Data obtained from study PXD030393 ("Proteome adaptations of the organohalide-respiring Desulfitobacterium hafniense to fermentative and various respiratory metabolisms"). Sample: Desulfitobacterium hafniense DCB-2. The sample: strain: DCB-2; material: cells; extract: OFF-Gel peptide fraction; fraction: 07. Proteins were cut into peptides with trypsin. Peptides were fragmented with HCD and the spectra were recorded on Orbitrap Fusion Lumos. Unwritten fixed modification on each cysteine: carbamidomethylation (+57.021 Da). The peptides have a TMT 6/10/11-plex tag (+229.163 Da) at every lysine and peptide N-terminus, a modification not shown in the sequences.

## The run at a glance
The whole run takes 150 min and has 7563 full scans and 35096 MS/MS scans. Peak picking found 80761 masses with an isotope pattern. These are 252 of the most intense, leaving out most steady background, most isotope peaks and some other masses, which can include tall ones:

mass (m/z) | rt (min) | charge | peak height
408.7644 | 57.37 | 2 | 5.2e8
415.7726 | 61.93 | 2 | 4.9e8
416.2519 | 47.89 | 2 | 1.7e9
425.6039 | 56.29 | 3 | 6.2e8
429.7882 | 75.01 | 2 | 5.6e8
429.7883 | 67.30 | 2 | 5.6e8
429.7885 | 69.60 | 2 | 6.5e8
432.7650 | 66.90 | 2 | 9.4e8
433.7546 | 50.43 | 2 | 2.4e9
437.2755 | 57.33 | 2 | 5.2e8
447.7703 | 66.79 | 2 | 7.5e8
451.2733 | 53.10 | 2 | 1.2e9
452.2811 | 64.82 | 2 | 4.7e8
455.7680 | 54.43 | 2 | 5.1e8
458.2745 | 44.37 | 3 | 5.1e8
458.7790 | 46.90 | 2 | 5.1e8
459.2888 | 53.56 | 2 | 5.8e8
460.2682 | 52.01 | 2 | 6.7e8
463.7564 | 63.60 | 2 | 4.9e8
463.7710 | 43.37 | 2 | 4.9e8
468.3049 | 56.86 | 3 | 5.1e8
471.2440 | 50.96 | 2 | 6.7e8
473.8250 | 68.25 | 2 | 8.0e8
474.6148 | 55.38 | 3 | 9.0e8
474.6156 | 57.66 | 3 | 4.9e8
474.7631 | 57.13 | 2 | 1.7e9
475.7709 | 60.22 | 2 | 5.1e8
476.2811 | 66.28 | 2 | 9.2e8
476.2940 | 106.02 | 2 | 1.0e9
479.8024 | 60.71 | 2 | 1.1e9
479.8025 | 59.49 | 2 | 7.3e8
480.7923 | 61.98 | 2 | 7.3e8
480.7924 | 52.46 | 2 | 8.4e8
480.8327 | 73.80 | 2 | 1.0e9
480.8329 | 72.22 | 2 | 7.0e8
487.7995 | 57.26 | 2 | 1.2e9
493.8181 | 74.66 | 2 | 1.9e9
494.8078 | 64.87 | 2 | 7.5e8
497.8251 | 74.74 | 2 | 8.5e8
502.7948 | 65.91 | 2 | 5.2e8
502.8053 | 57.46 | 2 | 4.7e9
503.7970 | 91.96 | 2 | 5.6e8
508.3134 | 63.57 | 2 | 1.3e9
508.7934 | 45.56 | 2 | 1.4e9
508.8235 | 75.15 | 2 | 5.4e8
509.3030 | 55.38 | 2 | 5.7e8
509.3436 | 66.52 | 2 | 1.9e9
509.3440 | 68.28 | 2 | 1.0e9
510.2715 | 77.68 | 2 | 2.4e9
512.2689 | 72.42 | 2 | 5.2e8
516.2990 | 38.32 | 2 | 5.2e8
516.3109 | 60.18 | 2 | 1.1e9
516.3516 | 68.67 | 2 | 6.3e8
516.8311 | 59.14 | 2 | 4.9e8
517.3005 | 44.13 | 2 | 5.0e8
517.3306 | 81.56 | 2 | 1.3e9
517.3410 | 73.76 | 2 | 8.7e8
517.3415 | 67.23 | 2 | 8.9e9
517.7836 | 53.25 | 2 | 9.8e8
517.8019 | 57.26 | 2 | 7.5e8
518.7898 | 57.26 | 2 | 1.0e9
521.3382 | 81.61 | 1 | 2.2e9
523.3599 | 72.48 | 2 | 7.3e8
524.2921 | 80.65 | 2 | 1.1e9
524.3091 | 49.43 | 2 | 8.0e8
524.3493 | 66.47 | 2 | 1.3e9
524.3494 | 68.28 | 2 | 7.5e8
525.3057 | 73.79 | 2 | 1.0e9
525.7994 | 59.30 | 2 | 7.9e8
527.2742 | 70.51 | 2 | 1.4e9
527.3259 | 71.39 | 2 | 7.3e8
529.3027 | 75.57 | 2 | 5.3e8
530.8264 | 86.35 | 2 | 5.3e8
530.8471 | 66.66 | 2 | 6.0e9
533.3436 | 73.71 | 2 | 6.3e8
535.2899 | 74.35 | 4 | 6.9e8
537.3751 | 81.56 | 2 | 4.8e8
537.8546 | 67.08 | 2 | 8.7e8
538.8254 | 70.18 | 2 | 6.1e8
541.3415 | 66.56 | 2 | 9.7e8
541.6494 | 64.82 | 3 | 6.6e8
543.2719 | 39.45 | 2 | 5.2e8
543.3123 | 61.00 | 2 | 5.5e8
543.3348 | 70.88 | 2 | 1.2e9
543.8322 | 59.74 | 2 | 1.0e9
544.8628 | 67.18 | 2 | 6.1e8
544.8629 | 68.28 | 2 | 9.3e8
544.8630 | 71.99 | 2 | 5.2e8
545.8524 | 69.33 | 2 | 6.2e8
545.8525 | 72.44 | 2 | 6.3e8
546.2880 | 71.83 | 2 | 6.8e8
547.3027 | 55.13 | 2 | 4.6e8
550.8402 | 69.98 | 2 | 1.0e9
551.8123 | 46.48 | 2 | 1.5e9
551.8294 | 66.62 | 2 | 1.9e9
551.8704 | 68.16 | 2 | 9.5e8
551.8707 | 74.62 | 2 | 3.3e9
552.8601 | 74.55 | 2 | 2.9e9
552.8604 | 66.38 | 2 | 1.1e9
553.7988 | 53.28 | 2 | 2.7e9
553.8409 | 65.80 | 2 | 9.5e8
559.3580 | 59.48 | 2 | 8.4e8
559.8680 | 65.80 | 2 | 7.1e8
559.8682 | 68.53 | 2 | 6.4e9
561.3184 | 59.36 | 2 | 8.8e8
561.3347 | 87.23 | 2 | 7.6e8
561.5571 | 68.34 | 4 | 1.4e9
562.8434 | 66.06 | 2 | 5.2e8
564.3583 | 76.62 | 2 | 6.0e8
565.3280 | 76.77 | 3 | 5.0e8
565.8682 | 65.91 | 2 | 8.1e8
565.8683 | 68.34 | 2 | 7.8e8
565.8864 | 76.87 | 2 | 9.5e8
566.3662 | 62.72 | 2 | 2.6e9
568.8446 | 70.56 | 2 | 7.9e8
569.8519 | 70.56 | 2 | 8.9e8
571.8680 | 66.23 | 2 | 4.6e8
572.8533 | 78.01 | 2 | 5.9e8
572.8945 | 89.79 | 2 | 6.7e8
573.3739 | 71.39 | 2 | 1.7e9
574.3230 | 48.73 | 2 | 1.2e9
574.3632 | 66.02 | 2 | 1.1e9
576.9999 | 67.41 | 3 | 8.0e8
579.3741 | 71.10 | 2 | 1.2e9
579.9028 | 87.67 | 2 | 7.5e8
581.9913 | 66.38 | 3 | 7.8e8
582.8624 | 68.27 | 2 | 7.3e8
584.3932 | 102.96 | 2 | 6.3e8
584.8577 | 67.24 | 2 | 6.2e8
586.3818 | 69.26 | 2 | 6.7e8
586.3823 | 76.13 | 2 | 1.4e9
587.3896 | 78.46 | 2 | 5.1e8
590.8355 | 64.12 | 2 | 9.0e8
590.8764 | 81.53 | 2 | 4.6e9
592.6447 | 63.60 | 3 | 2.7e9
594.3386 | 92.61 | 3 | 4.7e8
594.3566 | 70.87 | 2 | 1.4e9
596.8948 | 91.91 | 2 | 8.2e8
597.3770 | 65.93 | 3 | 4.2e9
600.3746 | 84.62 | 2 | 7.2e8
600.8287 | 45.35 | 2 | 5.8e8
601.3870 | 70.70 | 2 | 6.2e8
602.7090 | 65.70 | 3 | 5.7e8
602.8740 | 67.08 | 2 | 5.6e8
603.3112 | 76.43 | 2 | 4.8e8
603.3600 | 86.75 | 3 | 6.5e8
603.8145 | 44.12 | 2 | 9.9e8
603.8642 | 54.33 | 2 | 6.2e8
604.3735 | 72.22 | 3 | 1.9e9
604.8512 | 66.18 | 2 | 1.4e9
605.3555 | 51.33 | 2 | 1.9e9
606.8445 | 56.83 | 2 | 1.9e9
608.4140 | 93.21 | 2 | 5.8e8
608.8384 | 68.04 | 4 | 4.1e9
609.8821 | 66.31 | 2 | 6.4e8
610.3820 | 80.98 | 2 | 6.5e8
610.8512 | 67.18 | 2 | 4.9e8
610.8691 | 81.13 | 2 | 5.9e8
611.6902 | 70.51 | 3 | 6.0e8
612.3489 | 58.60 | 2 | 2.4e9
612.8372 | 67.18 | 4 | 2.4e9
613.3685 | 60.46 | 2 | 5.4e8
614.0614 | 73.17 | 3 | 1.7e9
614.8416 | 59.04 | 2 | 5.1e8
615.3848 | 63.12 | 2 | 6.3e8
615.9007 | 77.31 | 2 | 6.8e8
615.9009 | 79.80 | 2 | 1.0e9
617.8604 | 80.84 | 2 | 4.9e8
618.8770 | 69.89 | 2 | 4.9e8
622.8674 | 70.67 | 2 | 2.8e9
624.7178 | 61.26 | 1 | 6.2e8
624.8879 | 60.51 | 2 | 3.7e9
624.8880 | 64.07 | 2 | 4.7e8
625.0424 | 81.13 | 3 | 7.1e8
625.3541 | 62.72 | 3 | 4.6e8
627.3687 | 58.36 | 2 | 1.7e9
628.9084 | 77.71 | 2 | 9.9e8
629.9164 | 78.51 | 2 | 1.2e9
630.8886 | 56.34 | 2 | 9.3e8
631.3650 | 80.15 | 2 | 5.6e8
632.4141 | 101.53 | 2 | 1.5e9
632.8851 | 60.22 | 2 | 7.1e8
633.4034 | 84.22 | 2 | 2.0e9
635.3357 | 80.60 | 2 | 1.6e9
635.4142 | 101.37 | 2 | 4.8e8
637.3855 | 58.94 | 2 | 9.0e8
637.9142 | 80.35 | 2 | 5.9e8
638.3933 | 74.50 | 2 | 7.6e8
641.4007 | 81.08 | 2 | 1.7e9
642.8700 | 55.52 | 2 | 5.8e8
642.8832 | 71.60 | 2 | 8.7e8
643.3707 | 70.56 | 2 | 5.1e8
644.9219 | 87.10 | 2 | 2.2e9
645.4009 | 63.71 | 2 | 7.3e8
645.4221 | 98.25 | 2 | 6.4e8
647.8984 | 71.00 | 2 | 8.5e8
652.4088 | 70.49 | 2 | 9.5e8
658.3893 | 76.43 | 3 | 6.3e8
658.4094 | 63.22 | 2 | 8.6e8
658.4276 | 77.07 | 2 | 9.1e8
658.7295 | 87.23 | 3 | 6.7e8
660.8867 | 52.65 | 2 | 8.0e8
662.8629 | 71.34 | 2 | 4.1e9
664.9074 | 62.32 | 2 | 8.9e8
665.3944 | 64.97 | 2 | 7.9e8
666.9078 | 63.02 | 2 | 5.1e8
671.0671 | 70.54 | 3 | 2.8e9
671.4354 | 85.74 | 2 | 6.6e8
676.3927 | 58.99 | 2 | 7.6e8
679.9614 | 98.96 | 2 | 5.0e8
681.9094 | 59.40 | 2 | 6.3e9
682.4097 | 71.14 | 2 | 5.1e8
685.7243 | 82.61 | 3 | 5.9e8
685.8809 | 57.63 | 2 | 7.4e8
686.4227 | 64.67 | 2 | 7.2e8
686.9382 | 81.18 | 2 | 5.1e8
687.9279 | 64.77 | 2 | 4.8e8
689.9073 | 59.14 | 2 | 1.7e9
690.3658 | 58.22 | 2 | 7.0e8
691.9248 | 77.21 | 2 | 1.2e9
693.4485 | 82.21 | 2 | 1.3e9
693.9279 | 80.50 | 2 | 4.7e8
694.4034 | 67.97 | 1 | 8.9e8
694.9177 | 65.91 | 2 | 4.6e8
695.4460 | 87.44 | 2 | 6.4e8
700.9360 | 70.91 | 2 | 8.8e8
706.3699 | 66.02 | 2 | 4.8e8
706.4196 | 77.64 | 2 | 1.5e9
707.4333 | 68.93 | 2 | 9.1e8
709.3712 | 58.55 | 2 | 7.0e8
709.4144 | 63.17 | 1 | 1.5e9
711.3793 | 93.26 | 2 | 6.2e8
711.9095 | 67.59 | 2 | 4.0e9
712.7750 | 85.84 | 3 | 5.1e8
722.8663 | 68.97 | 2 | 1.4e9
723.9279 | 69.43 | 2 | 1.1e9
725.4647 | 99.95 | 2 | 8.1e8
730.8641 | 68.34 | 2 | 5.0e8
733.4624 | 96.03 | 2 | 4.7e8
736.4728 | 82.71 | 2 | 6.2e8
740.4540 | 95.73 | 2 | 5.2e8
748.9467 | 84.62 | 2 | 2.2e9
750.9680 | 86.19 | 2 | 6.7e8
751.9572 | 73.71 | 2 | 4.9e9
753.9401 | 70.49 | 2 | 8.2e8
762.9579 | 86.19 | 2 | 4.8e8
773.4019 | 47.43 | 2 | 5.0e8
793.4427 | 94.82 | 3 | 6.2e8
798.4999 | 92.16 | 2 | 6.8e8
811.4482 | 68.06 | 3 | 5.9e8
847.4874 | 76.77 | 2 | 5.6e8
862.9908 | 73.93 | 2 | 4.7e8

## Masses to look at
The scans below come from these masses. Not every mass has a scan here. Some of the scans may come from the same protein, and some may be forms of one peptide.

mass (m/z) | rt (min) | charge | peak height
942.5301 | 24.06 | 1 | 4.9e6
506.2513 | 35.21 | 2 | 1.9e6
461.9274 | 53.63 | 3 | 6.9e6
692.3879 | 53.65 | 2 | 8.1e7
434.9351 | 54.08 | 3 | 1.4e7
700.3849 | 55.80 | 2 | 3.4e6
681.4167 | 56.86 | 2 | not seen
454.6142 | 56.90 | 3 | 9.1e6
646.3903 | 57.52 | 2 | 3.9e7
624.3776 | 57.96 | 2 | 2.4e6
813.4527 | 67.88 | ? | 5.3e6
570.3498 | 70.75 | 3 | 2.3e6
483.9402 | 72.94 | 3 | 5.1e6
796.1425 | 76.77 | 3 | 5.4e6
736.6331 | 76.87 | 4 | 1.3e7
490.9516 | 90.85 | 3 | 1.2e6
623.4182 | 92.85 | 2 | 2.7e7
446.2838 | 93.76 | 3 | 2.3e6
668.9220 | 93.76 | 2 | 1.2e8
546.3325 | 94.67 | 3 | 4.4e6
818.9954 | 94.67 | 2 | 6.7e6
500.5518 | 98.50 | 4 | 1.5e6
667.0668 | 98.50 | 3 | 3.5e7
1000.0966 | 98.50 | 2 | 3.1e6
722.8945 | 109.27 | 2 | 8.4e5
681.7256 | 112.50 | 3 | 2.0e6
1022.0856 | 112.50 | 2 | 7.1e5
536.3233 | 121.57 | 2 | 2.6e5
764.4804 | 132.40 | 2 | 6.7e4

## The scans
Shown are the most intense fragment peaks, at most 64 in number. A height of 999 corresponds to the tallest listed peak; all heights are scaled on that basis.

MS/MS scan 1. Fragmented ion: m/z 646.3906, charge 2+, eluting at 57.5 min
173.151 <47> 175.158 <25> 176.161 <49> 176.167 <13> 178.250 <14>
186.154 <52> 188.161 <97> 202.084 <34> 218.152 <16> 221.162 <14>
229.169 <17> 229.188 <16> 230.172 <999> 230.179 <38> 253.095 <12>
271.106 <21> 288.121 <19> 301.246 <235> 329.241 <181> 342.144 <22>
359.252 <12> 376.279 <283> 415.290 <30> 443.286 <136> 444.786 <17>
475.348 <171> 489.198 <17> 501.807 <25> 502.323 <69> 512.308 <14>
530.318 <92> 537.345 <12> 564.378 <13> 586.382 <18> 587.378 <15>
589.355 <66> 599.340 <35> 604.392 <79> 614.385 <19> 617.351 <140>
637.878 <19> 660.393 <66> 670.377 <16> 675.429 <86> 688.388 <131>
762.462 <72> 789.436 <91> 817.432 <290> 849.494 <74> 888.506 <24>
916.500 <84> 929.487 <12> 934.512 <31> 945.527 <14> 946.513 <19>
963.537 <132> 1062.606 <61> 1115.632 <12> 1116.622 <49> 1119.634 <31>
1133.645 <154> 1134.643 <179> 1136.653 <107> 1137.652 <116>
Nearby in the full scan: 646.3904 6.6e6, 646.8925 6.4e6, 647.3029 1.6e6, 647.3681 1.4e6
Suggested sequence: VNSSAEVK
ID confidence: 99%
Alternatives: none found
Protein: Quinolinate synthase (nadA, B8FY93)
Assigned peaks: 376.279 is y1, 475.348 is y2, 604.392 is y3, 675.429 is y4, 762.462 is y5, 849.494 is y6, 963.537 is y7, 329.241 is b1, 443.286 is b2, 530.318 is b3, 617.351 is b4, 688.388 is b5, 817.432 is b6, 916.500 is b7, 359.252 is y1-NH3, 586.382 is y3-H2O, 945.527 is y7-H2O, 946.513 is y7-NH3, 512.308 is b3-H2O, 599.340 is b4-H2O, 670.377 is b5-H2O, 301.246 is a1, 415.290 is a2, 502.323 is a3, 589.355 is a4, 660.393 is a5, 789.436 is a6, 888.506 is a7, 637.878 is parent-NH3^2, 202.084 is int NS, 288.121 is int SAE, 230.172 is cleaved tag

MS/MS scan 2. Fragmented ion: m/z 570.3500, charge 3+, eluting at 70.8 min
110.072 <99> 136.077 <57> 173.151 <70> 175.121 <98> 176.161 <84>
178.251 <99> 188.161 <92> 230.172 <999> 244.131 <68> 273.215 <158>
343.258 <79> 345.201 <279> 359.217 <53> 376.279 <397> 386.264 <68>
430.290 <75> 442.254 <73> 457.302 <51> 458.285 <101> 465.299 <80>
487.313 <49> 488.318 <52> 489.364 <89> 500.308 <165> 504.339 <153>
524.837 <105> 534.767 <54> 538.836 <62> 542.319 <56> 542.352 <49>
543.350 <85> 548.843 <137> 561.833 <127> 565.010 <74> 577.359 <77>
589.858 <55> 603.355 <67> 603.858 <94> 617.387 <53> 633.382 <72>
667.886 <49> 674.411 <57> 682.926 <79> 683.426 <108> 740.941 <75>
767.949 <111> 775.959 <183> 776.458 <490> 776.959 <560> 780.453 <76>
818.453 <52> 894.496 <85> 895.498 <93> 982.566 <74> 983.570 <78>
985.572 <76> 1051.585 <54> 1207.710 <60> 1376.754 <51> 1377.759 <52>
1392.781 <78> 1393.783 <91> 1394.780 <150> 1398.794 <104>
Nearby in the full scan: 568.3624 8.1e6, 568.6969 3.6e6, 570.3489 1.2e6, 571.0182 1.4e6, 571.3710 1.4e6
Suggested sequence: DIKNFEQK
ID confidence: 99%
Alternatives: none found
Protein: CRISPR-associated protein TM1801 (Dhaf_2185, B8FSK8)
Assigned peaks: 376.279 is y1, 504.339 is y2, 633.382 is y3, 780.453 is y4, 894.496 is y5, 682.926 is y7^2, 345.201 is b1, 458.285 is b2, 465.299 is b4^2, 538.836 is b5^2, 603.355 is b6^2, 487.313 is y2-NH3, 674.411 is y7-NH3^2, 430.290 is a2, 230.172 is cleaved tag, 603.858 is b6^2 isotope, 683.426 is y7^2 isotope, 895.498 is y5 isotope

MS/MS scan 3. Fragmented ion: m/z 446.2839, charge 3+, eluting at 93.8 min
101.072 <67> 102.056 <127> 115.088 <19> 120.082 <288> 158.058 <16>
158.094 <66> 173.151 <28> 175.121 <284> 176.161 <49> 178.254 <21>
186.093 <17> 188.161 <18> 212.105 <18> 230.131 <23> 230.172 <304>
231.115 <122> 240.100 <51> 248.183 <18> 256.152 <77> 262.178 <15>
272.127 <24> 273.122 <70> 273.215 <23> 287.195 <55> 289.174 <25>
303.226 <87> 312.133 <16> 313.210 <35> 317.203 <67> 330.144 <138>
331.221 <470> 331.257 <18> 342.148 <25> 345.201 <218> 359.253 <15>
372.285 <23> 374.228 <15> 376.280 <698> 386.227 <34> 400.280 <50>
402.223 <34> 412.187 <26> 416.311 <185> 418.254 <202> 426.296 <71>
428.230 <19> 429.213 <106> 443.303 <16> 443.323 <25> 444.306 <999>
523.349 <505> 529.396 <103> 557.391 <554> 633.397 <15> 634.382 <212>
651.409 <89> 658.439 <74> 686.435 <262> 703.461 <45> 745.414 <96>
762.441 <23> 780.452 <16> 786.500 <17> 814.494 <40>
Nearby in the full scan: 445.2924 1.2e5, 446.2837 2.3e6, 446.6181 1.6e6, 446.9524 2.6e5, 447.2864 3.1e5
Suggested sequence: TLLEQFK
ID confidence: 99%
Alternatives: none found
Protein: Oligoendopeptidase, M3 family (Dhaf_2943, B8FYP3)
Assigned peaks: 376.280 is y1, 523.349 is y2, 262.178 is y2^2, 651.409 is y3, 780.452 is y4, 331.221 is b1, 444.306 is b2, 557.391 is b3, 686.435 is b4, 814.494 is b5, 359.253 is y1-NH3, 633.397 is y3-H2O, 634.382 is y3-NH3, 762.441 is y4-H2O, 426.296 is b2-H2O, 303.226 is a1, 416.311 is a2, 529.396 is a3, 658.439 is a4, 786.500 is a5, 101.072 is immonium Q, 102.056 is immonium E, 120.082 is immonium F, 230.172 is cleaved tag

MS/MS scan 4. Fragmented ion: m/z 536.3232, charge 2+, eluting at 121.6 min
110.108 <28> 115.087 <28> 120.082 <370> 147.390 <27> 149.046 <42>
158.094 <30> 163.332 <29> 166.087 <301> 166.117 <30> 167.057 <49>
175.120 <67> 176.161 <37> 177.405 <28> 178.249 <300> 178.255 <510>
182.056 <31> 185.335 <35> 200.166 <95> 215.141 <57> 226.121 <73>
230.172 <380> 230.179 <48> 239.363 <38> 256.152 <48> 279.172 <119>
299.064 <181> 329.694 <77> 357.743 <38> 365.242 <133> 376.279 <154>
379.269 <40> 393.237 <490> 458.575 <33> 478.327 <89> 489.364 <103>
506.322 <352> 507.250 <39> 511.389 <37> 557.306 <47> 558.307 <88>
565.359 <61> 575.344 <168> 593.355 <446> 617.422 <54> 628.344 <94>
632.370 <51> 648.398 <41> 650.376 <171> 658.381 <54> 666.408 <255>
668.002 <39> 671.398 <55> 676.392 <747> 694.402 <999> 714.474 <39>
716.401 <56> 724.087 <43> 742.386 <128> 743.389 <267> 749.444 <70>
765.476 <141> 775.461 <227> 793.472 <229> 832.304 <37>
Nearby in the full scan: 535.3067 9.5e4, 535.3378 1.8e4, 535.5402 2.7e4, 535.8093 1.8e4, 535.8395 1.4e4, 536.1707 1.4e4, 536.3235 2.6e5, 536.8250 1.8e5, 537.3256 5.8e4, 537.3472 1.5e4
Suggested sequence: YLSTVLF
ID confidence: 98%
Alternatives: none found
Protein: cysteine synthase (Dhaf_1149, B8G0Z3)
Assigned peaks: 166.087 is y1, 279.172 is y2, 393.237 is b1, 506.322 is b2, 593.355 is b3, 694.402 is b4, 793.472 is b5, 575.344 is b3-H2O, 676.392 is b4-H2O, 775.461 is b5-H2O, 365.242 is a1, 478.327 is a2, 565.359 is a3, 666.408 is a4, 765.476 is a5, 120.082 is immonium F, 230.172 is cleaved tag

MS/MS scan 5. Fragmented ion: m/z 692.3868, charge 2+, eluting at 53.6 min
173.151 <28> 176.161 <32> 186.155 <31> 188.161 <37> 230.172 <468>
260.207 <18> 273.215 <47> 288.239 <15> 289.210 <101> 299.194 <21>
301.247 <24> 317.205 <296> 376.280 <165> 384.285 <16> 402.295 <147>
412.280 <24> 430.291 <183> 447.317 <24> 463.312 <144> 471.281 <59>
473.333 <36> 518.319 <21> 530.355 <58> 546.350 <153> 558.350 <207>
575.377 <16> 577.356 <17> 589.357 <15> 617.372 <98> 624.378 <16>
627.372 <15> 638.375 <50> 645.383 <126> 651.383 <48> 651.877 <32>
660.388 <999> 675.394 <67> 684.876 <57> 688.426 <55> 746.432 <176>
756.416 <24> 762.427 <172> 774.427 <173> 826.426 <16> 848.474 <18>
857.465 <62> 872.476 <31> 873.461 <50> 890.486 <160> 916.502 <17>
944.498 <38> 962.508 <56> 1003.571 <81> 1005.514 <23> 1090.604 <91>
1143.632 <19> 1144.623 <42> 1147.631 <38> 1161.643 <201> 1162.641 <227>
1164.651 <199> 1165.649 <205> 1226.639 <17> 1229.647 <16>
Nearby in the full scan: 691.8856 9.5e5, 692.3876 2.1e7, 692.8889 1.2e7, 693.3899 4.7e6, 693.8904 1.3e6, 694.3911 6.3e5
Suggested sequence: SIQSEM[+15.9949]SK
ID confidence: 99%
Alternatives: none found
Protein: CRISPR-associated protein TM1801 (Dhaf_2185, B8FSK8)
Assigned peaks: 376.280 is y1, 463.312 is y2, 826.426 is y5, 317.205 is b1, 430.291 is b2, 558.350 is b3, 645.383 is b4, 774.427 is b5, 546.350 is y3-CH4SO, 675.394 is y4-CH4SO, 762.427 is y5-CH4SO, 890.486 is y6-CH4SO, 1003.571 is y7-CH4SO, 412.280 is b2-H2O, 627.372 is b4-H2O, 756.416 is b5-H2O, 857.465 is b6-CH4SO, 944.498 is b7-CH4SO, 289.210 is a1, 402.295 is a2, 530.355 is a3, 746.432 is a5, 660.388 is parent-CH4SO^2, 230.172 is cleaved tag

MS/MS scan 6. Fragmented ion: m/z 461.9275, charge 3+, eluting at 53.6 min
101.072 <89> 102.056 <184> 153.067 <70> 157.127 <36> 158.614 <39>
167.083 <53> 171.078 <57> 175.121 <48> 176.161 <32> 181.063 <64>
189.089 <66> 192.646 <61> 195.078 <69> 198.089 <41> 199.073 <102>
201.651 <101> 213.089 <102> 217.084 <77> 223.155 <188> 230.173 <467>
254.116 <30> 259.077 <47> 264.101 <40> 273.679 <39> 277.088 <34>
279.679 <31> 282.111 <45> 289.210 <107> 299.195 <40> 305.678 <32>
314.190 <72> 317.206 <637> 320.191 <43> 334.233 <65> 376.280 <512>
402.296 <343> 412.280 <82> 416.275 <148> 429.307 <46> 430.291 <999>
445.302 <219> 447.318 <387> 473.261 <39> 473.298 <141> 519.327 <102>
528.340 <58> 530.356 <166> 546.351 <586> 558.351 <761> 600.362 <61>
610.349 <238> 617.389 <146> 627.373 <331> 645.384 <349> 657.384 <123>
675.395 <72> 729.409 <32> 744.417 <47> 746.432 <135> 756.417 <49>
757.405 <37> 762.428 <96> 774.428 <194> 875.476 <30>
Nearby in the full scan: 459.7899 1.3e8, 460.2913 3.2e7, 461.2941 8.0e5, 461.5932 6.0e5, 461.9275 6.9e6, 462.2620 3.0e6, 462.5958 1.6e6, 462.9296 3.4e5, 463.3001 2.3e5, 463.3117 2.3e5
Same neutral mass as scan 5, at another charge and at about the same time. Shared peaks include that scan's b1, b2, b3, b4, b5 and y1.
Suggested sequence: SIQSEM[+15.9949]SK
ID confidence: 99%
Alternatives: none found
Protein: CRISPR-associated protein TM1801 (Dhaf_2185, B8FSK8)
Assigned peaks: 376.280 is y1, 610.349 is y3, 305.678 is y3^2, 317.206 is b1, 430.291 is b2, 558.351 is b3, 645.384 is b4, 774.428 is b5, 445.302 is y2-H2O, 223.155 is y2-H2O^2, 546.351 is y3-CH4SO, 273.679 is y3-CH4SO^2, 675.395 is y4-CH4SO, 762.428 is y5-CH4SO, 412.280 is b2-H2O, 627.373 is b4-H2O, 756.417 is b5-H2O, 757.405 is b5-NH3, 289.210 is a1, 402.296 is a2, 530.356 is a3, 617.389 is a4, 746.432 is a5, 189.089 is int SE-CO, 199.073 is int SE-H2O, 217.084 is int SE, 259.077 is int EM[+15.9949]-H2O, 277.088 is int EM[+15.9949], 101.072 is immonium Q, 102.056 is immonium E, 230.173 is cleaved tag

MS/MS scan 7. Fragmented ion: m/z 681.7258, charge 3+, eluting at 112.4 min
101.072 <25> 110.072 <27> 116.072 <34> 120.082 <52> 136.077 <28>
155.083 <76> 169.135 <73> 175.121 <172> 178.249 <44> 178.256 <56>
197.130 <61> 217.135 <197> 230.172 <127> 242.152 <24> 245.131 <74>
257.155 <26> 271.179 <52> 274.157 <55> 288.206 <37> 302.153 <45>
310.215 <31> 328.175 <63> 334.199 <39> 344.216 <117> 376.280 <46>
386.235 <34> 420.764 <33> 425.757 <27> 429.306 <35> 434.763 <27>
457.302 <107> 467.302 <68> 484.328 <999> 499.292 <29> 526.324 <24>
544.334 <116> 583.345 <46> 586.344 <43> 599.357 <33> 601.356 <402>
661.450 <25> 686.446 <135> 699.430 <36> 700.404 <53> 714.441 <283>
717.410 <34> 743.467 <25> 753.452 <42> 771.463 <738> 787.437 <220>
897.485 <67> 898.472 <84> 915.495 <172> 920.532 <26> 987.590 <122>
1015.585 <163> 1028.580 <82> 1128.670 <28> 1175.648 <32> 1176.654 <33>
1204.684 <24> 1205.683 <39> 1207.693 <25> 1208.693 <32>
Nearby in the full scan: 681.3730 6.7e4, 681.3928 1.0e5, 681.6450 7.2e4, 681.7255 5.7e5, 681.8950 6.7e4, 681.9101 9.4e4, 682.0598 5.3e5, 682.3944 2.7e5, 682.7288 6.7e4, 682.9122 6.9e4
Suggested sequence: NLSGLGPFLQSTDPVLR
ID confidence: 99%
Alternatives: none found
Protein: Oligoendopeptidase, M3 family (Dhaf_2943, B8FYP3)
Assigned peaks: 175.121 is y1, 288.206 is y2, 484.328 is y4, 599.357 is y5, 700.404 is y6, 787.437 is y7, 915.495 is y8, 1028.580 is y9, 1175.648 is y10, 344.216 is b1, 457.302 is b2, 544.334 is b3, 601.356 is b4, 714.441 is b5, 771.463 is b6, 1015.585 is b8, 1128.670 is b9, 271.179 is y2-NH3, 467.302 is y4-NH3, 897.485 is y8-H2O, 898.472 is y8-NH3, 526.324 is b3-H2O, 583.345 is b4-H2O, 753.452 is b6-H2O, 429.306 is a2, 686.446 is a5, 743.467 is a6, 987.590 is a8, 155.083 is int GP, 169.135 is int PV-CO, 197.130 is int PV, 217.135 is int PF-CO, 242.152 is int LQ, 245.131 is int PF, 302.153 is int GPF, 310.215 is int PVL, 101.072 is immonium Q, 120.082 is immonium F, 230.172 is cleaved tag, 1176.654 is y10 isotope

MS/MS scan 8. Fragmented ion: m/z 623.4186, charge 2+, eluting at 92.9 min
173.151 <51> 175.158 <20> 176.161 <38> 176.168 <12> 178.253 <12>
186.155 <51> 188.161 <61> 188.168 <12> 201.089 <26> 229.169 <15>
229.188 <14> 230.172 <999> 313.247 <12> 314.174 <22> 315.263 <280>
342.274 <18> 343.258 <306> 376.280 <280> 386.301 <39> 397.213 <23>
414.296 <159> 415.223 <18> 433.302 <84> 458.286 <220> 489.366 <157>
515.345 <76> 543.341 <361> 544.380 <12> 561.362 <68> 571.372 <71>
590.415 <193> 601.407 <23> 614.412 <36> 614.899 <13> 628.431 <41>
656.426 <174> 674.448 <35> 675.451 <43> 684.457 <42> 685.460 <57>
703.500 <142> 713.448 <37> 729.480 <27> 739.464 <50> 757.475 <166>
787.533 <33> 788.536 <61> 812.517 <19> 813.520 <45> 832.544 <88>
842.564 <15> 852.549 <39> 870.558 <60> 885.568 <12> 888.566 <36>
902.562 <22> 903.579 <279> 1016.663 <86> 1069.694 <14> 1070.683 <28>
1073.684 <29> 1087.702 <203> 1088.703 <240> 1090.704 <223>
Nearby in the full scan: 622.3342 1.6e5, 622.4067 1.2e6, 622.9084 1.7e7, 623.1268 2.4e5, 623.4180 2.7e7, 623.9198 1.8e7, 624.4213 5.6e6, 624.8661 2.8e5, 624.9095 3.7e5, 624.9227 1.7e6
Suggested sequence: IAELTLK
ID confidence: 99%
Alternatives: none found
Protein: Oligoendopeptidase, M3 family (Dhaf_2943, B8FYP3)
Assigned peaks: 376.280 is y1, 489.366 is y2, 590.415 is y3, 703.500 is y4, 832.544 is y5, 903.579 is y6, 343.258 is b1, 414.296 is b2, 543.341 is b3, 656.426 is b4, 757.475 is b5, 870.558 is b6, 885.568 is y6-H2O, 739.464 is b5-H2O, 852.549 is b6-H2O, 315.263 is a1, 386.301 is a2, 515.345 is a3, 628.431 is a4, 729.480 is a5, 842.564 is a6, 614.412 is parent-H2O^2, 201.089 is int AE, 314.174 is int AEL, 415.223 is int AELT, 230.172 is cleaved tag
Probable co-eluting peptide: IDLLQGK/2 at m/z 622.91, with 433.302 is y2, 458.286 is b2, 561.362 is y3, 571.372 is b3, 674.448 is y4, 684.457 is b4, 787.533 is y5, 812.517 is b5, 902.562 is y6

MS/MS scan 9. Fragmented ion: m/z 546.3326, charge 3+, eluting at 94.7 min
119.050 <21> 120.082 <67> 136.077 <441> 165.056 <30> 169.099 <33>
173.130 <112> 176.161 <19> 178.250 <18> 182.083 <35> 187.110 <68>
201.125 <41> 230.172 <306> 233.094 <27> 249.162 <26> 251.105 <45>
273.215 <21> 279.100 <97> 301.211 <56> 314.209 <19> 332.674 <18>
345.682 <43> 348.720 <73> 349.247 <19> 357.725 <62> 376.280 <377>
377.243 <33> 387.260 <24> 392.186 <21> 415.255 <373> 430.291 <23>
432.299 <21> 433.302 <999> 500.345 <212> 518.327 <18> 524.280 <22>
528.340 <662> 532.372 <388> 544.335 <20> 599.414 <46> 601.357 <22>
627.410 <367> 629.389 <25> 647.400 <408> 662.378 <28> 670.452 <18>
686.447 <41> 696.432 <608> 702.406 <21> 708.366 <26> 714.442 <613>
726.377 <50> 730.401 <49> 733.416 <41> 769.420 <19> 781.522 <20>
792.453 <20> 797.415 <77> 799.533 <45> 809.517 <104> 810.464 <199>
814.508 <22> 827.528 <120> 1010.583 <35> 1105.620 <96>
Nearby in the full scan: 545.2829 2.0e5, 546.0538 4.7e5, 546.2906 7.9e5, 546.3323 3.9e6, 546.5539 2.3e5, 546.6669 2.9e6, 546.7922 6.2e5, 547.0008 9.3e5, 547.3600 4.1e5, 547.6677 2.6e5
Suggested sequence: ANIVSIYDVGK
ID confidence: 99%
Alternatives: none found
Protein: non-specific serine/threonine protein kinase (Dhaf_3844, B8FS72)
Assigned peaks: 376.280 is y1, 433.302 is y2, 532.372 is y3, 647.400 is y4, 810.464 is y5, 1010.583 is y7, 301.211 is b1, 415.255 is b2, 528.340 is b3, 627.410 is b4, 714.442 is b5, 827.528 is b6, 1105.620 is b8, 629.389 is y4-H2O, 792.453 is y5-H2O, 696.432 is b5-H2O, 809.517 is b6-H2O, 273.215 is a1, 387.260 is a2, 500.345 is a3, 599.414 is a4, 686.447 is a5, 799.533 is a6, 169.099 is int VS-H2O, 173.130 is int SI-CO, 187.110 is int VS, 201.125 is int SI, 251.105 is int YD-CO, 279.100 is int YD, 392.186 is int IYD, 136.077 is immonium Y, 230.172 is cleaved tag

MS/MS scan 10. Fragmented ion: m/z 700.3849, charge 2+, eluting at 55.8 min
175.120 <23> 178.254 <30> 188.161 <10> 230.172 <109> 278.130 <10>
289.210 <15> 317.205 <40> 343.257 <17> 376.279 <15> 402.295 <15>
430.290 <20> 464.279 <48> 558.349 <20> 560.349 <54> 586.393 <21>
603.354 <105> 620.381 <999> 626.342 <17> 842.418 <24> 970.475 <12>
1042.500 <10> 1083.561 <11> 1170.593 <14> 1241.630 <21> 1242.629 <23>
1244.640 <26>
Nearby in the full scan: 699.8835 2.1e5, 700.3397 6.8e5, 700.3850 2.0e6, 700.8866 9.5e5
Suggested sequence: SIQSEM[+31.9898]SK
ID confidence: 40%
Alternatives: none found
Protein: CRISPR-associated protein TM1801 (Dhaf_2185, B8FSK8), if the peptide is right
Assigned peaks: 376.279 is y1, 626.342 is y3, 842.418 is y5, 970.475 is y6, 1083.561 is y7, 317.205 is b1, 430.290 is b2, 558.349 is b3, 289.210 is a1, 402.295 is a2, 230.172 is cleaved tag

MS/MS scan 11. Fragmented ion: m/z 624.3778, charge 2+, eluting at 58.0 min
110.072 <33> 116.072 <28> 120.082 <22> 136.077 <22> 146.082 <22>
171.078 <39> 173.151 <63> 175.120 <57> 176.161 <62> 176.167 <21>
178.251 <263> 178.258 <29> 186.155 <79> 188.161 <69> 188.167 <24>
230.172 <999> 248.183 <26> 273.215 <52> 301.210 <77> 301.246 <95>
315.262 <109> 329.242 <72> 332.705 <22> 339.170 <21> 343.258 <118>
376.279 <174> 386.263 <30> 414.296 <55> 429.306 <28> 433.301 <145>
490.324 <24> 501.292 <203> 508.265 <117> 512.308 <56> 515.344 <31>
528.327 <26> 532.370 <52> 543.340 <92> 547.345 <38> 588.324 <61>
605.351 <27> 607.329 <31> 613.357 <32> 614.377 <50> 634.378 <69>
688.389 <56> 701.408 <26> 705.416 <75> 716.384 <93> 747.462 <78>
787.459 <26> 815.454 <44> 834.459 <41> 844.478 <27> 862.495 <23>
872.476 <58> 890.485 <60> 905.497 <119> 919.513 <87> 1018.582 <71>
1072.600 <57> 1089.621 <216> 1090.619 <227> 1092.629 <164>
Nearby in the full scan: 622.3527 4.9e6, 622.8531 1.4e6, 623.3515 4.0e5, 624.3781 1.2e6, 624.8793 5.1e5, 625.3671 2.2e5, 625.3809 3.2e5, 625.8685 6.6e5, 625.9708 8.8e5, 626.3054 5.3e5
Suggested sequence: IAEASGNK
ID confidence: 99%
Alternatives: none found
Protein: GntR domain protein (Dhaf_4413, B8FVL6)
Assigned peaks: 376.279 is y1, 490.324 is y2, 547.345 is y3, 634.378 is y4, 705.416 is y5, 834.459 is y6, 905.497 is y7, 343.258 is b1, 414.296 is b2, 543.340 is b3, 614.377 is b4, 701.408 is b5, 872.476 is b7, 688.389 is y5-NH3, 315.262 is a1, 515.344 is a3, 844.478 is a7, 230.172 is cleaved tag

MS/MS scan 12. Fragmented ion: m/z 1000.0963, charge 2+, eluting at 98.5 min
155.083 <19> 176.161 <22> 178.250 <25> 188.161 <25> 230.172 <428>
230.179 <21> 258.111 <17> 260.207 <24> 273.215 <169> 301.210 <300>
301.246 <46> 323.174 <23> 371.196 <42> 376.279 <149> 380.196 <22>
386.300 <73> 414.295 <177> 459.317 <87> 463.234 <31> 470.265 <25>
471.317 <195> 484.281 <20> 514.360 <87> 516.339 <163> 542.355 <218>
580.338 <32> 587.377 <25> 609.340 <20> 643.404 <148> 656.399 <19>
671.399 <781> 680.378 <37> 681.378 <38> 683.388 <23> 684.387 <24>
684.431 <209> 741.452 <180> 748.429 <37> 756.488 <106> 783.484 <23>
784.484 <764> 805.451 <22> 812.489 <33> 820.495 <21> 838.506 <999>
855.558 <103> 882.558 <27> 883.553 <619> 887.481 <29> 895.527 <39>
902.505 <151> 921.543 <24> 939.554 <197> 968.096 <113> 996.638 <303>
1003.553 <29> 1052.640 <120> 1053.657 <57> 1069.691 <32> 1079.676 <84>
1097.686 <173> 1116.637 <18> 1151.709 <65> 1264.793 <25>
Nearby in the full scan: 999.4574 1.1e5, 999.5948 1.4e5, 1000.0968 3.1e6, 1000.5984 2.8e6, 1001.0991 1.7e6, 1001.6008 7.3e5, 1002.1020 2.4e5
Suggested sequence: ALGAELVLTPGPAGM[+15.9949]K
ID confidence: 99%
Alternatives: none found
Protein: cysteine synthase (Dhaf_1149, B8G0Z3)
Assigned peaks: 376.279 is y1, 580.338 is y3, 748.429 is y5, 805.451 is y6, 902.505 is y7, 1003.553 is y8, 1116.637 is y9, 301.210 is b1, 414.295 is b2, 471.317 is b3, 542.355 is b4, 671.399 is b5, 784.484 is b6, 883.553 is b7, 996.638 is b8, 1097.686 is b9, 459.317 is y2-CH4SO, 516.339 is y3-CH4SO, 587.377 is y4-CH4SO, 684.431 is y5-CH4SO, 741.452 is y6-CH4SO, 838.506 is y7-CH4SO, 939.554 is y8-CH4SO, 1052.640 is y9-CH4SO, 1151.709 is y10-CH4SO, 1264.793 is y11-CH4SO, 1079.676 is b9-H2O, 273.215 is a1, 386.300 is a2, 514.360 is a4, 643.404 is a5, 756.488 is a6, 855.558 is a7, 1069.691 is a9, 968.096 is parent-CH4SO^2, 155.083 is int PG, 258.111 is int GAE, 323.174 is int PGPA, 371.196 is int LGAE, 380.196 is int PGPAG, 230.172 is cleaved tag

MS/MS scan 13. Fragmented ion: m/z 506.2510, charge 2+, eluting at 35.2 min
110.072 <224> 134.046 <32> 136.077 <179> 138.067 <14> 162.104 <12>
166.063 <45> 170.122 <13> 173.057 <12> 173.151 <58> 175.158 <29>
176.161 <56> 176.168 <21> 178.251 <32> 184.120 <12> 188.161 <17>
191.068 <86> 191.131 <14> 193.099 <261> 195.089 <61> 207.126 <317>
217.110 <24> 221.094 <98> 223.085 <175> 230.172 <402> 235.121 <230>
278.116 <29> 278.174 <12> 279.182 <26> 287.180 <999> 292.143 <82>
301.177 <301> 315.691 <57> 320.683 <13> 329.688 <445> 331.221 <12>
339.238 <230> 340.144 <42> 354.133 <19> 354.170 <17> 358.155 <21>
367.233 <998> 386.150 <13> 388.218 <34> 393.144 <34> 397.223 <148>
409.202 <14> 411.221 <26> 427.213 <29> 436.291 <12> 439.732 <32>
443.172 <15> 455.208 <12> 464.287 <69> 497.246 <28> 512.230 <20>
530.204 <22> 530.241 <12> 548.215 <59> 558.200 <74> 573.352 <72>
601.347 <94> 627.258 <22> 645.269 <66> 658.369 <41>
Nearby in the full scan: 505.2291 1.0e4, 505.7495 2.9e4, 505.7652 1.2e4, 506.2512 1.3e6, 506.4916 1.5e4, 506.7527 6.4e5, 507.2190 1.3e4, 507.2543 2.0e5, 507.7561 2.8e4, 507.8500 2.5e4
Suggested sequence: HPHGYGD
ID confidence: 99%
Alternatives: none found
Protein: UDP-glucose 4-epimerase (Dhaf_4455, B8FVQ7)
Assigned peaks: 134.046 is y1, 191.068 is y2, 354.133 is y3, 548.215 is y5, 645.269 is y6, 367.233 is b1, 464.287 is b2, 601.347 is b3, 658.369 is b4, 329.688 is b4^2, 411.221 is b5^2, 439.732 is b6^2, 173.057 is y2-H2O, 393.144 is y4-H2O, 530.204 is y5-H2O, 627.258 is y6-H2O, 320.683 is b4-H2O^2, 339.238 is a1, 436.291 is a2, 573.352 is a3, 497.246 is parent-H2O^2, 193.099 is int GY-CO, 195.089 is int HG, 207.126 is int PH-CO, 221.094 is int GY, 235.121 is int PH, 278.116 is int GYG, 292.143 is int PHG, 358.155 is int HGY, 455.208 is int PHGY, 512.230 is int PHGYG, 110.072 is immonium H, 136.077 is immonium Y, 230.172 is cleaved tag

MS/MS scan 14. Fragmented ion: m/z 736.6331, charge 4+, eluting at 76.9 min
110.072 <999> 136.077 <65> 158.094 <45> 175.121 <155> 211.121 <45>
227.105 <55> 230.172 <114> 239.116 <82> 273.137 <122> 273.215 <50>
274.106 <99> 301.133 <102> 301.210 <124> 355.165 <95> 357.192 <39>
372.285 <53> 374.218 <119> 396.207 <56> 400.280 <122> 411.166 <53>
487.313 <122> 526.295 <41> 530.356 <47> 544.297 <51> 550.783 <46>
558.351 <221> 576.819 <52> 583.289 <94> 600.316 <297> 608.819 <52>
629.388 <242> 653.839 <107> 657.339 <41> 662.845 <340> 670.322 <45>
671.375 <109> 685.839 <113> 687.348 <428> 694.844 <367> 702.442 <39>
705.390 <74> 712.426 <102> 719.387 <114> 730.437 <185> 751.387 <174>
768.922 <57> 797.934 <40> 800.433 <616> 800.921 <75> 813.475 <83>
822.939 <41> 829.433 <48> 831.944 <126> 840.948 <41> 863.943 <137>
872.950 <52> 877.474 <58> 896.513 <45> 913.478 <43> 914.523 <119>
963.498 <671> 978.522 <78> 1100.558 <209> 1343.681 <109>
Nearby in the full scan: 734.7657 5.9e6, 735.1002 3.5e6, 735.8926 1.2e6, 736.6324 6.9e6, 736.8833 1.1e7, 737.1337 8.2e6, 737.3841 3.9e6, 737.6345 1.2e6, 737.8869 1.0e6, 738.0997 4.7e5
Suggested sequence: AVSAATM[+15.9949]THTGDIVGSVHYLSPEQAR
ID confidence: 99%
Alternatives: none found
Protein: non-specific serine/threonine protein kinase (Dhaf_3844, B8FS72)
Assigned peaks: 175.121 is y1, 374.218 is y3, 600.316 is y5, 687.348 is y6, 800.433 is y7, 963.498 is y8, 1100.558 is y9, 550.783 is y9^2, 1343.681 is y12, 301.210 is b1, 400.280 is b2, 487.313 is b3, 558.351 is b4, 629.388 is b5, 730.437 is b6, 877.474 is b7, 978.522 is b8, 608.819 is b10^2, 694.844 is b12^2, 751.387 is b13^2, 800.921 is b14^2, 829.433 is b15^2, 872.950 is b16^2, 158.094 is y1-NH3, 357.192 is y3-NH3, 583.289 is y5-NH3, 670.322 is y6-NH3, 712.426 is b6-H2O, 813.475 is b7-CH4SO, 914.523 is b8-CH4SO, 685.839 is b12-H2O^2, 863.943 is b16-H2O^2, 913.478 is b17-H2O^2, 273.215 is a1, 372.285 is a2, 530.356 is a4, 702.442 is a6, 211.121 is int TH-CO, 227.105 is int PE, 239.116 is int TH, 273.137 is int HY-CO, 274.106 is int TGD, 301.133 is int HY, 355.165 is int PEQ, 411.166 is int HTGD, 110.072 is immonium H, 136.077 is immonium Y, 230.172 is cleaved tag

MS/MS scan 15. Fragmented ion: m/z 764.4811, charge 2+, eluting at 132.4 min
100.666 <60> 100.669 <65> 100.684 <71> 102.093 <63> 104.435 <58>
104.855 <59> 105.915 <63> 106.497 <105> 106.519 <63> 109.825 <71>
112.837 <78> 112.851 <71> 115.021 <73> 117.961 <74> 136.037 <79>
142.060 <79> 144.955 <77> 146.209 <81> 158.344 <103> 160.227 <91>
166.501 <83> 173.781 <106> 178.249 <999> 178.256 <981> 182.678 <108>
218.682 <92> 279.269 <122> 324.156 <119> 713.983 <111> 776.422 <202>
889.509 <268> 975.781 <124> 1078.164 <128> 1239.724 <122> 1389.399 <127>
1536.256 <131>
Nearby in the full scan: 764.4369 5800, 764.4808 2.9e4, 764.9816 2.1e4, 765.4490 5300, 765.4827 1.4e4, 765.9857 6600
Suggested sequence: unknown

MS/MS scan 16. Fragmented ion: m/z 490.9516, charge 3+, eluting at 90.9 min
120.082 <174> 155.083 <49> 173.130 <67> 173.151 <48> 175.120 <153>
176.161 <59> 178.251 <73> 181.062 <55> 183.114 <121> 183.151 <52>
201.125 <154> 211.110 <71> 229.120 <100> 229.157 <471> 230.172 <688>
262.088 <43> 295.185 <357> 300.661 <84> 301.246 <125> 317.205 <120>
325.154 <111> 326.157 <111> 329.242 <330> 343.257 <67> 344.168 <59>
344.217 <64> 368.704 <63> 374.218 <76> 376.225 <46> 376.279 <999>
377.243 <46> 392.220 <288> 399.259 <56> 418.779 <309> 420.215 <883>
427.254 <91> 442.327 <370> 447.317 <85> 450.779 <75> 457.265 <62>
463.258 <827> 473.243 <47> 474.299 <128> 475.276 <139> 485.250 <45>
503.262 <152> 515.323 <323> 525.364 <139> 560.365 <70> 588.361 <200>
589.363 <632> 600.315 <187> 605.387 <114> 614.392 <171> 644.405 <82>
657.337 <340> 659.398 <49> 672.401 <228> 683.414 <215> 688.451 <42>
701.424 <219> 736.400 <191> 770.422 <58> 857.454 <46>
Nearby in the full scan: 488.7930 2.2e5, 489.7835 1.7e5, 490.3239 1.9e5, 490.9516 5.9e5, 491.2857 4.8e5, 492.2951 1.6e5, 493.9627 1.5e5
Suggested sequence: VWVSLGPEQAR
ID confidence: 99%
Alternatives: none found
Protein: non-specific serine/threonine protein kinase (Dhaf_3844, B8FS72)
Assigned peaks: 175.120 is y1, 374.218 is y3, 503.262 is y4, 600.315 is y5, 300.661 is y5^2, 657.337 is y6, 770.422 is y7, 857.454 is y8, 329.242 is b1, 515.323 is b2, 614.392 is b3, 701.424 is b4, 485.250 is y4-H2O, 683.414 is b4-H2O, 301.246 is a1, 230.172 is cleaved tag

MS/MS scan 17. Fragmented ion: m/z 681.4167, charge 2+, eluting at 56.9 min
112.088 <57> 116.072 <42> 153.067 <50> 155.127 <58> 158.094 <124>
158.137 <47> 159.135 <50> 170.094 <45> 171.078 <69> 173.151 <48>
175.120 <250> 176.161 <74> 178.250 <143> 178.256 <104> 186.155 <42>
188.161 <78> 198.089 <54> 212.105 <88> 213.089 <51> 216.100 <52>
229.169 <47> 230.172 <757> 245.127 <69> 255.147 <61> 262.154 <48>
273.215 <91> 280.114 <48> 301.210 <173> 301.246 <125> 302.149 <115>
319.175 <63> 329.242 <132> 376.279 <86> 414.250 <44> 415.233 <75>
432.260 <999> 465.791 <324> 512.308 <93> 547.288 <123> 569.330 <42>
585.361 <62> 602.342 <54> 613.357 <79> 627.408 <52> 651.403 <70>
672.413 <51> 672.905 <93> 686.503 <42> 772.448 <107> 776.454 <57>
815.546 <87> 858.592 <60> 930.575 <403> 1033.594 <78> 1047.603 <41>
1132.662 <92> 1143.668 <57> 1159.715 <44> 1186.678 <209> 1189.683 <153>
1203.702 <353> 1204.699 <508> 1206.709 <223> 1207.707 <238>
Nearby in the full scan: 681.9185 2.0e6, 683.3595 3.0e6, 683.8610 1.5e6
Suggested sequence: VKEDLGSR
ID confidence: 99%
Alternatives: none found
Protein: Quinolinate synthase (nadA, B8FY93)
Assigned peaks: 175.120 is y1, 262.154 is y2, 319.175 is y3, 432.260 is y4, 547.288 is y5, 1033.594 is y7, 329.242 is b1, 686.503 is b2, 815.546 is b3, 930.575 is b4, 465.791 is b4^2, 158.094 is y1-NH3, 245.127 is y2-NH3, 302.149 is y3-NH3, 414.250 is y4-H2O, 415.233 is y4-NH3, 585.361 is b7-H2O^2, 301.246 is a1, 672.413 is parent-H2O^2, 672.905 is parent-NH3^2, 602.342 is int KED, 112.088 is immonium R-NH3, 230.172 is cleaved tag

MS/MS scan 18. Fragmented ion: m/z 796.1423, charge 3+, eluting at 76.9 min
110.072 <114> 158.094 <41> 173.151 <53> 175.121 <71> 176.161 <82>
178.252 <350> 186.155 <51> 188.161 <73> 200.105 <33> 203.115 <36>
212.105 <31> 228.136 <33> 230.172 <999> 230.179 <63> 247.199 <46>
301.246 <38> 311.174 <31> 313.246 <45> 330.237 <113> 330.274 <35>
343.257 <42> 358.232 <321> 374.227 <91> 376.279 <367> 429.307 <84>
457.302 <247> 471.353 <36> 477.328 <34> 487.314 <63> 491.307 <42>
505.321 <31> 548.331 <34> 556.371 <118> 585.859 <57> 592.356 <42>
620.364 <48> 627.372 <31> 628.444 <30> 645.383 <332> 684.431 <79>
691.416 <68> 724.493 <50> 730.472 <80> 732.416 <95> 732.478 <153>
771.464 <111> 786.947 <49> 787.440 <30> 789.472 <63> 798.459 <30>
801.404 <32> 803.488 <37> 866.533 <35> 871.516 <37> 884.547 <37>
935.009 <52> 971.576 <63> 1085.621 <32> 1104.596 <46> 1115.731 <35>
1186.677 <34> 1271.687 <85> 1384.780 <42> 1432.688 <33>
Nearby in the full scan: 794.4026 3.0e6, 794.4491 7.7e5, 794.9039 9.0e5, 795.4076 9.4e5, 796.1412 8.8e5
Suggested sequence: QVVQSISNGELKPGDK
ID confidence: 99%
Alternatives: none found
Protein: GntR domain protein (Dhaf_4413, B8FVL6)
Assigned peaks: 376.279 is y1, 491.307 is y2, 548.331 is y3, 645.383 is y4, 1115.731 is y6, 358.232 is b1, 457.302 is b2, 556.371 is b3, 684.431 is b4, 771.464 is b5, 884.547 is b6, 971.576 is b7, 1085.621 is b8, 1271.687 is b10, 1384.780 is b11, 871.516 is b12^2, 627.372 is y4-H2O, 866.533 is b6-H2O, 330.237 is a1, 429.307 is a2, 230.172 is cleaved tag

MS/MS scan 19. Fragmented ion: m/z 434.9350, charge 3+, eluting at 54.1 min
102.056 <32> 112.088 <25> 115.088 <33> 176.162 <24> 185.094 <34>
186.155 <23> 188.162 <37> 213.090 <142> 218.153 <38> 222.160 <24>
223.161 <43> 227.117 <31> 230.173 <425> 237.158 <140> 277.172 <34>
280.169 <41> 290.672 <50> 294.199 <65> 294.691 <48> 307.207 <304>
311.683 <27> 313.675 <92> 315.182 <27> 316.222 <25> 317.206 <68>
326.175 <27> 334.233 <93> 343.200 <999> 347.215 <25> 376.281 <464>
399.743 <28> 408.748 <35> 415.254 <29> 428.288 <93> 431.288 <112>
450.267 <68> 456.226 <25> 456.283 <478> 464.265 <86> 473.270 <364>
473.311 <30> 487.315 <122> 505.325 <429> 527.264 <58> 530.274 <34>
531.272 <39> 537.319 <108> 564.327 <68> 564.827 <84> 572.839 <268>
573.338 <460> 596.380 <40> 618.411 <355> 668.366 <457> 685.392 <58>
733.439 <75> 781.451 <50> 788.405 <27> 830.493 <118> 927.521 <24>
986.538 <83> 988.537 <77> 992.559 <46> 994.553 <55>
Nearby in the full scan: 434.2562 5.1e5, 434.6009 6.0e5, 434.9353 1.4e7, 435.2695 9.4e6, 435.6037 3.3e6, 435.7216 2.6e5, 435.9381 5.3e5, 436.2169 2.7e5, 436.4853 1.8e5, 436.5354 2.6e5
Suggested sequence: SRPDLEK
ID confidence: 99%
Alternatives: none found
Protein: Oligoendopeptidase, M3 family (Dhaf_2943, B8FYP3)
Assigned peaks: 376.281 is y1, 505.325 is y2, 618.411 is y3, 733.439 is y4, 830.493 is y5, 317.206 is b1, 473.311 is b2, 237.158 is b2^2, 685.392 is b4, 343.200 is b4^2, 399.743 is b5^2, 927.521 is b6, 464.265 is b6^2, 487.315 is y2-H2O, 456.283 is b2-NH3, 277.172 is b3-NH3^2, 668.366 is b4-NH3, 781.451 is b5-NH3, 185.094 is int PD-CO, 213.090 is int PD, 326.175 is int PDL, 102.056 is immonium E, 112.088 is immonium R-NH3, 230.173 is cleaved tag

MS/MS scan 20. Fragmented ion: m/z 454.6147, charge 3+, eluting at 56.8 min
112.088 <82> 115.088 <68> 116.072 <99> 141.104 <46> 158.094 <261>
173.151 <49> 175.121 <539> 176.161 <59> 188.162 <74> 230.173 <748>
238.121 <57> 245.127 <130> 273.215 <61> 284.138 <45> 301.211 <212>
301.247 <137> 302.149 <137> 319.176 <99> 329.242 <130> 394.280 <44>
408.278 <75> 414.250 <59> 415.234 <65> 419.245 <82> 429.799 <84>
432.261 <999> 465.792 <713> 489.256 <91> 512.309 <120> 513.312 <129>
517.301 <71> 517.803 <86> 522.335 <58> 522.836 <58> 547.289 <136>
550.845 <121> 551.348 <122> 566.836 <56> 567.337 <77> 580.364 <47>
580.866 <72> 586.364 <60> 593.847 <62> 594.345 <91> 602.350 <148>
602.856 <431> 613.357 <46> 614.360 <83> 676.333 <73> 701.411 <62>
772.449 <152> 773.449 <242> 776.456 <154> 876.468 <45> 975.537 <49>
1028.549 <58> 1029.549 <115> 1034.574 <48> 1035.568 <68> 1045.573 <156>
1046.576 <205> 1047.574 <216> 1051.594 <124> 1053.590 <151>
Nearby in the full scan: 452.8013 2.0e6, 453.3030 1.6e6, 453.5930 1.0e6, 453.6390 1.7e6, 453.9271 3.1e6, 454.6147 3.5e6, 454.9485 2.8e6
The same neutral mass as scan 17, in a different charge state and at about the same time. The peaks in common include that scan's b1, b4^2, y1, y3, y4 and y5.
Suggested sequence: VKEDLGSR
ID confidence: 99%
Alternatives: none found
Protein: Quinolinate synthase (nadA, B8FY93)
Assigned peaks: 175.121 is y1, 319.176 is y3, 432.261 is y4, 547.289 is y5, 676.333 is y6, 517.301 is y7^2, 329.242 is b1, 408.278 is b3^2, 465.792 is b4^2, 522.335 is b5^2, 550.845 is b6^2, 158.094 is y1-NH3, 245.127 is y2-NH3, 302.149 is y3-NH3, 414.250 is y4-H2O, 415.234 is y4-NH3, 301.247 is a1, 112.088 is immonium R-NH3, 230.173 is cleaved tag, 517.803 is y7^2 isotope, 522.836 is b5^2 isotope, 551.348 is b6^2 isotope

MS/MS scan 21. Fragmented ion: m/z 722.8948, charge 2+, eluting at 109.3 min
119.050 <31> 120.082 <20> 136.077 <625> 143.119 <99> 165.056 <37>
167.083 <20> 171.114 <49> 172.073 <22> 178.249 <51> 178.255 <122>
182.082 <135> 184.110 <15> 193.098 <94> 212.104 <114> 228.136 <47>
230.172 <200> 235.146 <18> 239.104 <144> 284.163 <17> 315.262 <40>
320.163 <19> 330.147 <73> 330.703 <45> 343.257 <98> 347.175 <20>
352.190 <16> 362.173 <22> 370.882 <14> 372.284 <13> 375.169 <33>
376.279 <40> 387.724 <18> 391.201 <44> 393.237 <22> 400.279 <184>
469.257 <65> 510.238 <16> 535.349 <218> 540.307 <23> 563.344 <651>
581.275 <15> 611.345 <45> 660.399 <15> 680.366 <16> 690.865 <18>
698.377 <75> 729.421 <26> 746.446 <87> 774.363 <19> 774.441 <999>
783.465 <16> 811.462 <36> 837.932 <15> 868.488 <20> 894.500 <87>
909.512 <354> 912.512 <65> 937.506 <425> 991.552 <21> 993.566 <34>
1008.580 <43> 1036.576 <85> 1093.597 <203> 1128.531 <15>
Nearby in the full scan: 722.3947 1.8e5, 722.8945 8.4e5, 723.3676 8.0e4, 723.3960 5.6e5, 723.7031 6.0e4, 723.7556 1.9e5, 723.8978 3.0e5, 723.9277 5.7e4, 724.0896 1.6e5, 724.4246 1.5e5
Suggested sequence: LGYPNYVGLGY
ID confidence: 99%
Alternatives: none found
Protein: Oligoendopeptidase, M3 family (Dhaf_2943, B8FYP3)
Assigned peaks: 182.082 is y1, 239.104 is y2, 352.190 is y3, 343.257 is b1, 400.279 is b2, 563.344 is b3, 660.399 is b4, 774.441 is b5, 937.506 is b6, 1036.576 is b7, 1093.597 is b8, 391.201 is y4-H2O, 315.262 is a1, 372.284 is a2, 535.349 is a3, 746.446 is a5, 909.512 is a6, 1008.580 is a7, 143.119 is int GL-CO, 171.114 is int GL, 184.110 is int PN-CO, 212.104 is int PN, 228.136 is int GLG, 320.163 is int YVG, 375.169 is int YPN, 136.077 is immonium Y, 230.172 is cleaved tag

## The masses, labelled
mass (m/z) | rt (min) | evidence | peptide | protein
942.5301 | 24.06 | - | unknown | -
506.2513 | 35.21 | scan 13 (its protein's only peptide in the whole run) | HPHGYGD | UDP-glucose 4-epimerase (B8FVQ7) (rests on one peptide)
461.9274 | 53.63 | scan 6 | SIQSEM[+15.9949]SK | CRISPR-associated protein TM1801 (B8FSK8)
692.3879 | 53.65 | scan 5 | SIQSEM[+15.9949]SK | CRISPR-associated protein TM1801 (B8FSK8)
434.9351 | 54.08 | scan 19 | SRPDLEK | Oligoendopeptidase, M3 family (B8FYP3)
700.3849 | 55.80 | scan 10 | SIQSEM[+31.9898]SK (only a guess) | CRISPR-associated protein TM1801 (B8FSK8), if the peptide is right
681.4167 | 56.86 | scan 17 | VKEDLGSR | nadA
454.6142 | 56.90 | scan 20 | VKEDLGSR | nadA
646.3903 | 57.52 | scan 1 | VNSSAEVK | nadA
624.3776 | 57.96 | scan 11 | IAEASGNK | GntR domain protein (B8FVL6)
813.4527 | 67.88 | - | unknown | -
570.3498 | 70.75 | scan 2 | DIKNFEQK | CRISPR-associated protein TM1801 (B8FSK8)
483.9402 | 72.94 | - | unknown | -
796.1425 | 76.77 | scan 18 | QVVQSISNGELKPGDK | GntR domain protein (B8FVL6)
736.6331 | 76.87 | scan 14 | AVSAATM[+15.9949]THTGDIVGSVHYLSPEQAR | non-specific serine/threonine protein kinase (B8FS72)
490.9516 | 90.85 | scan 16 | VWVSLGPEQAR | non-specific serine/threonine protein kinase (B8FS72)
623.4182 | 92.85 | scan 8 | IAELTLK | Oligoendopeptidase, M3 family (B8FYP3)
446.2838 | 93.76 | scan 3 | TLLEQFK | Oligoendopeptidase, M3 family (B8FYP3)
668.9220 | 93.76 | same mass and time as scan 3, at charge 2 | TLLEQFK | Oligoendopeptidase, M3 family (B8FYP3)
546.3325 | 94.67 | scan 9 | ANIVSIYDVGK | non-specific serine/threonine protein kinase (B8FS72)
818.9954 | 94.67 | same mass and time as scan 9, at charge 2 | ANIVSIYDVGK | non-specific serine/threonine protein kinase (B8FS72)
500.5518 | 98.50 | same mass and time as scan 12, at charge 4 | ALGAELVLTPGPAGM[+15.9949]K | cysteine synthase (B8G0Z3)
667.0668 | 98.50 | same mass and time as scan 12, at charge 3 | ALGAELVLTPGPAGM[+15.9949]K | cysteine synthase (B8G0Z3)
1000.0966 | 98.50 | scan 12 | ALGAELVLTPGPAGM[+15.9949]K | cysteine synthase (B8G0Z3)
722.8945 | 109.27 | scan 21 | LGYPNYVGLGY | Oligoendopeptidase, M3 family (B8FYP3)
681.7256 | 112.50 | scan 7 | NLSGLGPFLQSTDPVLR | Oligoendopeptidase, M3 family (B8FYP3)
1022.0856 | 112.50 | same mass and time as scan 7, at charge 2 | NLSGLGPFLQSTDPVLR | Oligoendopeptidase, M3 family (B8FYP3)
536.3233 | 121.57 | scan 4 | YLSTVLF | cysteine synthase (B8G0Z3)
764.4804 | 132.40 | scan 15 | unknown | -

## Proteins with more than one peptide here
- Scans 1, 17 and 20: 2 peptides of Quinolinate synthase (nadA, B8FY93). These scans cover residues 27-34 and 135-142 of its 360 residues.
- Scans 2, 5 and 6: 2 peptides of CRISPR-associated protein TM1801 (Dhaf_2185, B8FSK8). These scans cover residues 88-103 of its 294 residues. Scan 10 may belong here too.
- Scans 3, 7, 8, 19 and 21: 5 peptides of Oligoendopeptidase, M3 family (Dhaf_2943, B8FYP3). These scans cover residues 9-15, 22-28, 115-121, 158-174 and 210-220 of its 564 residues.
- Scans 4 and 12: 2 peptides of cysteine synthase (Dhaf_1149, B8G0Z3). These scans cover residues 111-126 and 302-308 of its 311 residues.
- Scans 9, 14 and 16: 3 peptides of non-specific serine/threonine protein kinase (Dhaf_3844, B8FS72). These scans cover residues 67-77, 156-181 and 410-420 of its 579 residues.
- Scans 11 and 18: 2 peptides of GntR domain protein (Dhaf_4413, B8FVL6). These scans cover residues 18-33 and 157-164 of its 241 residues.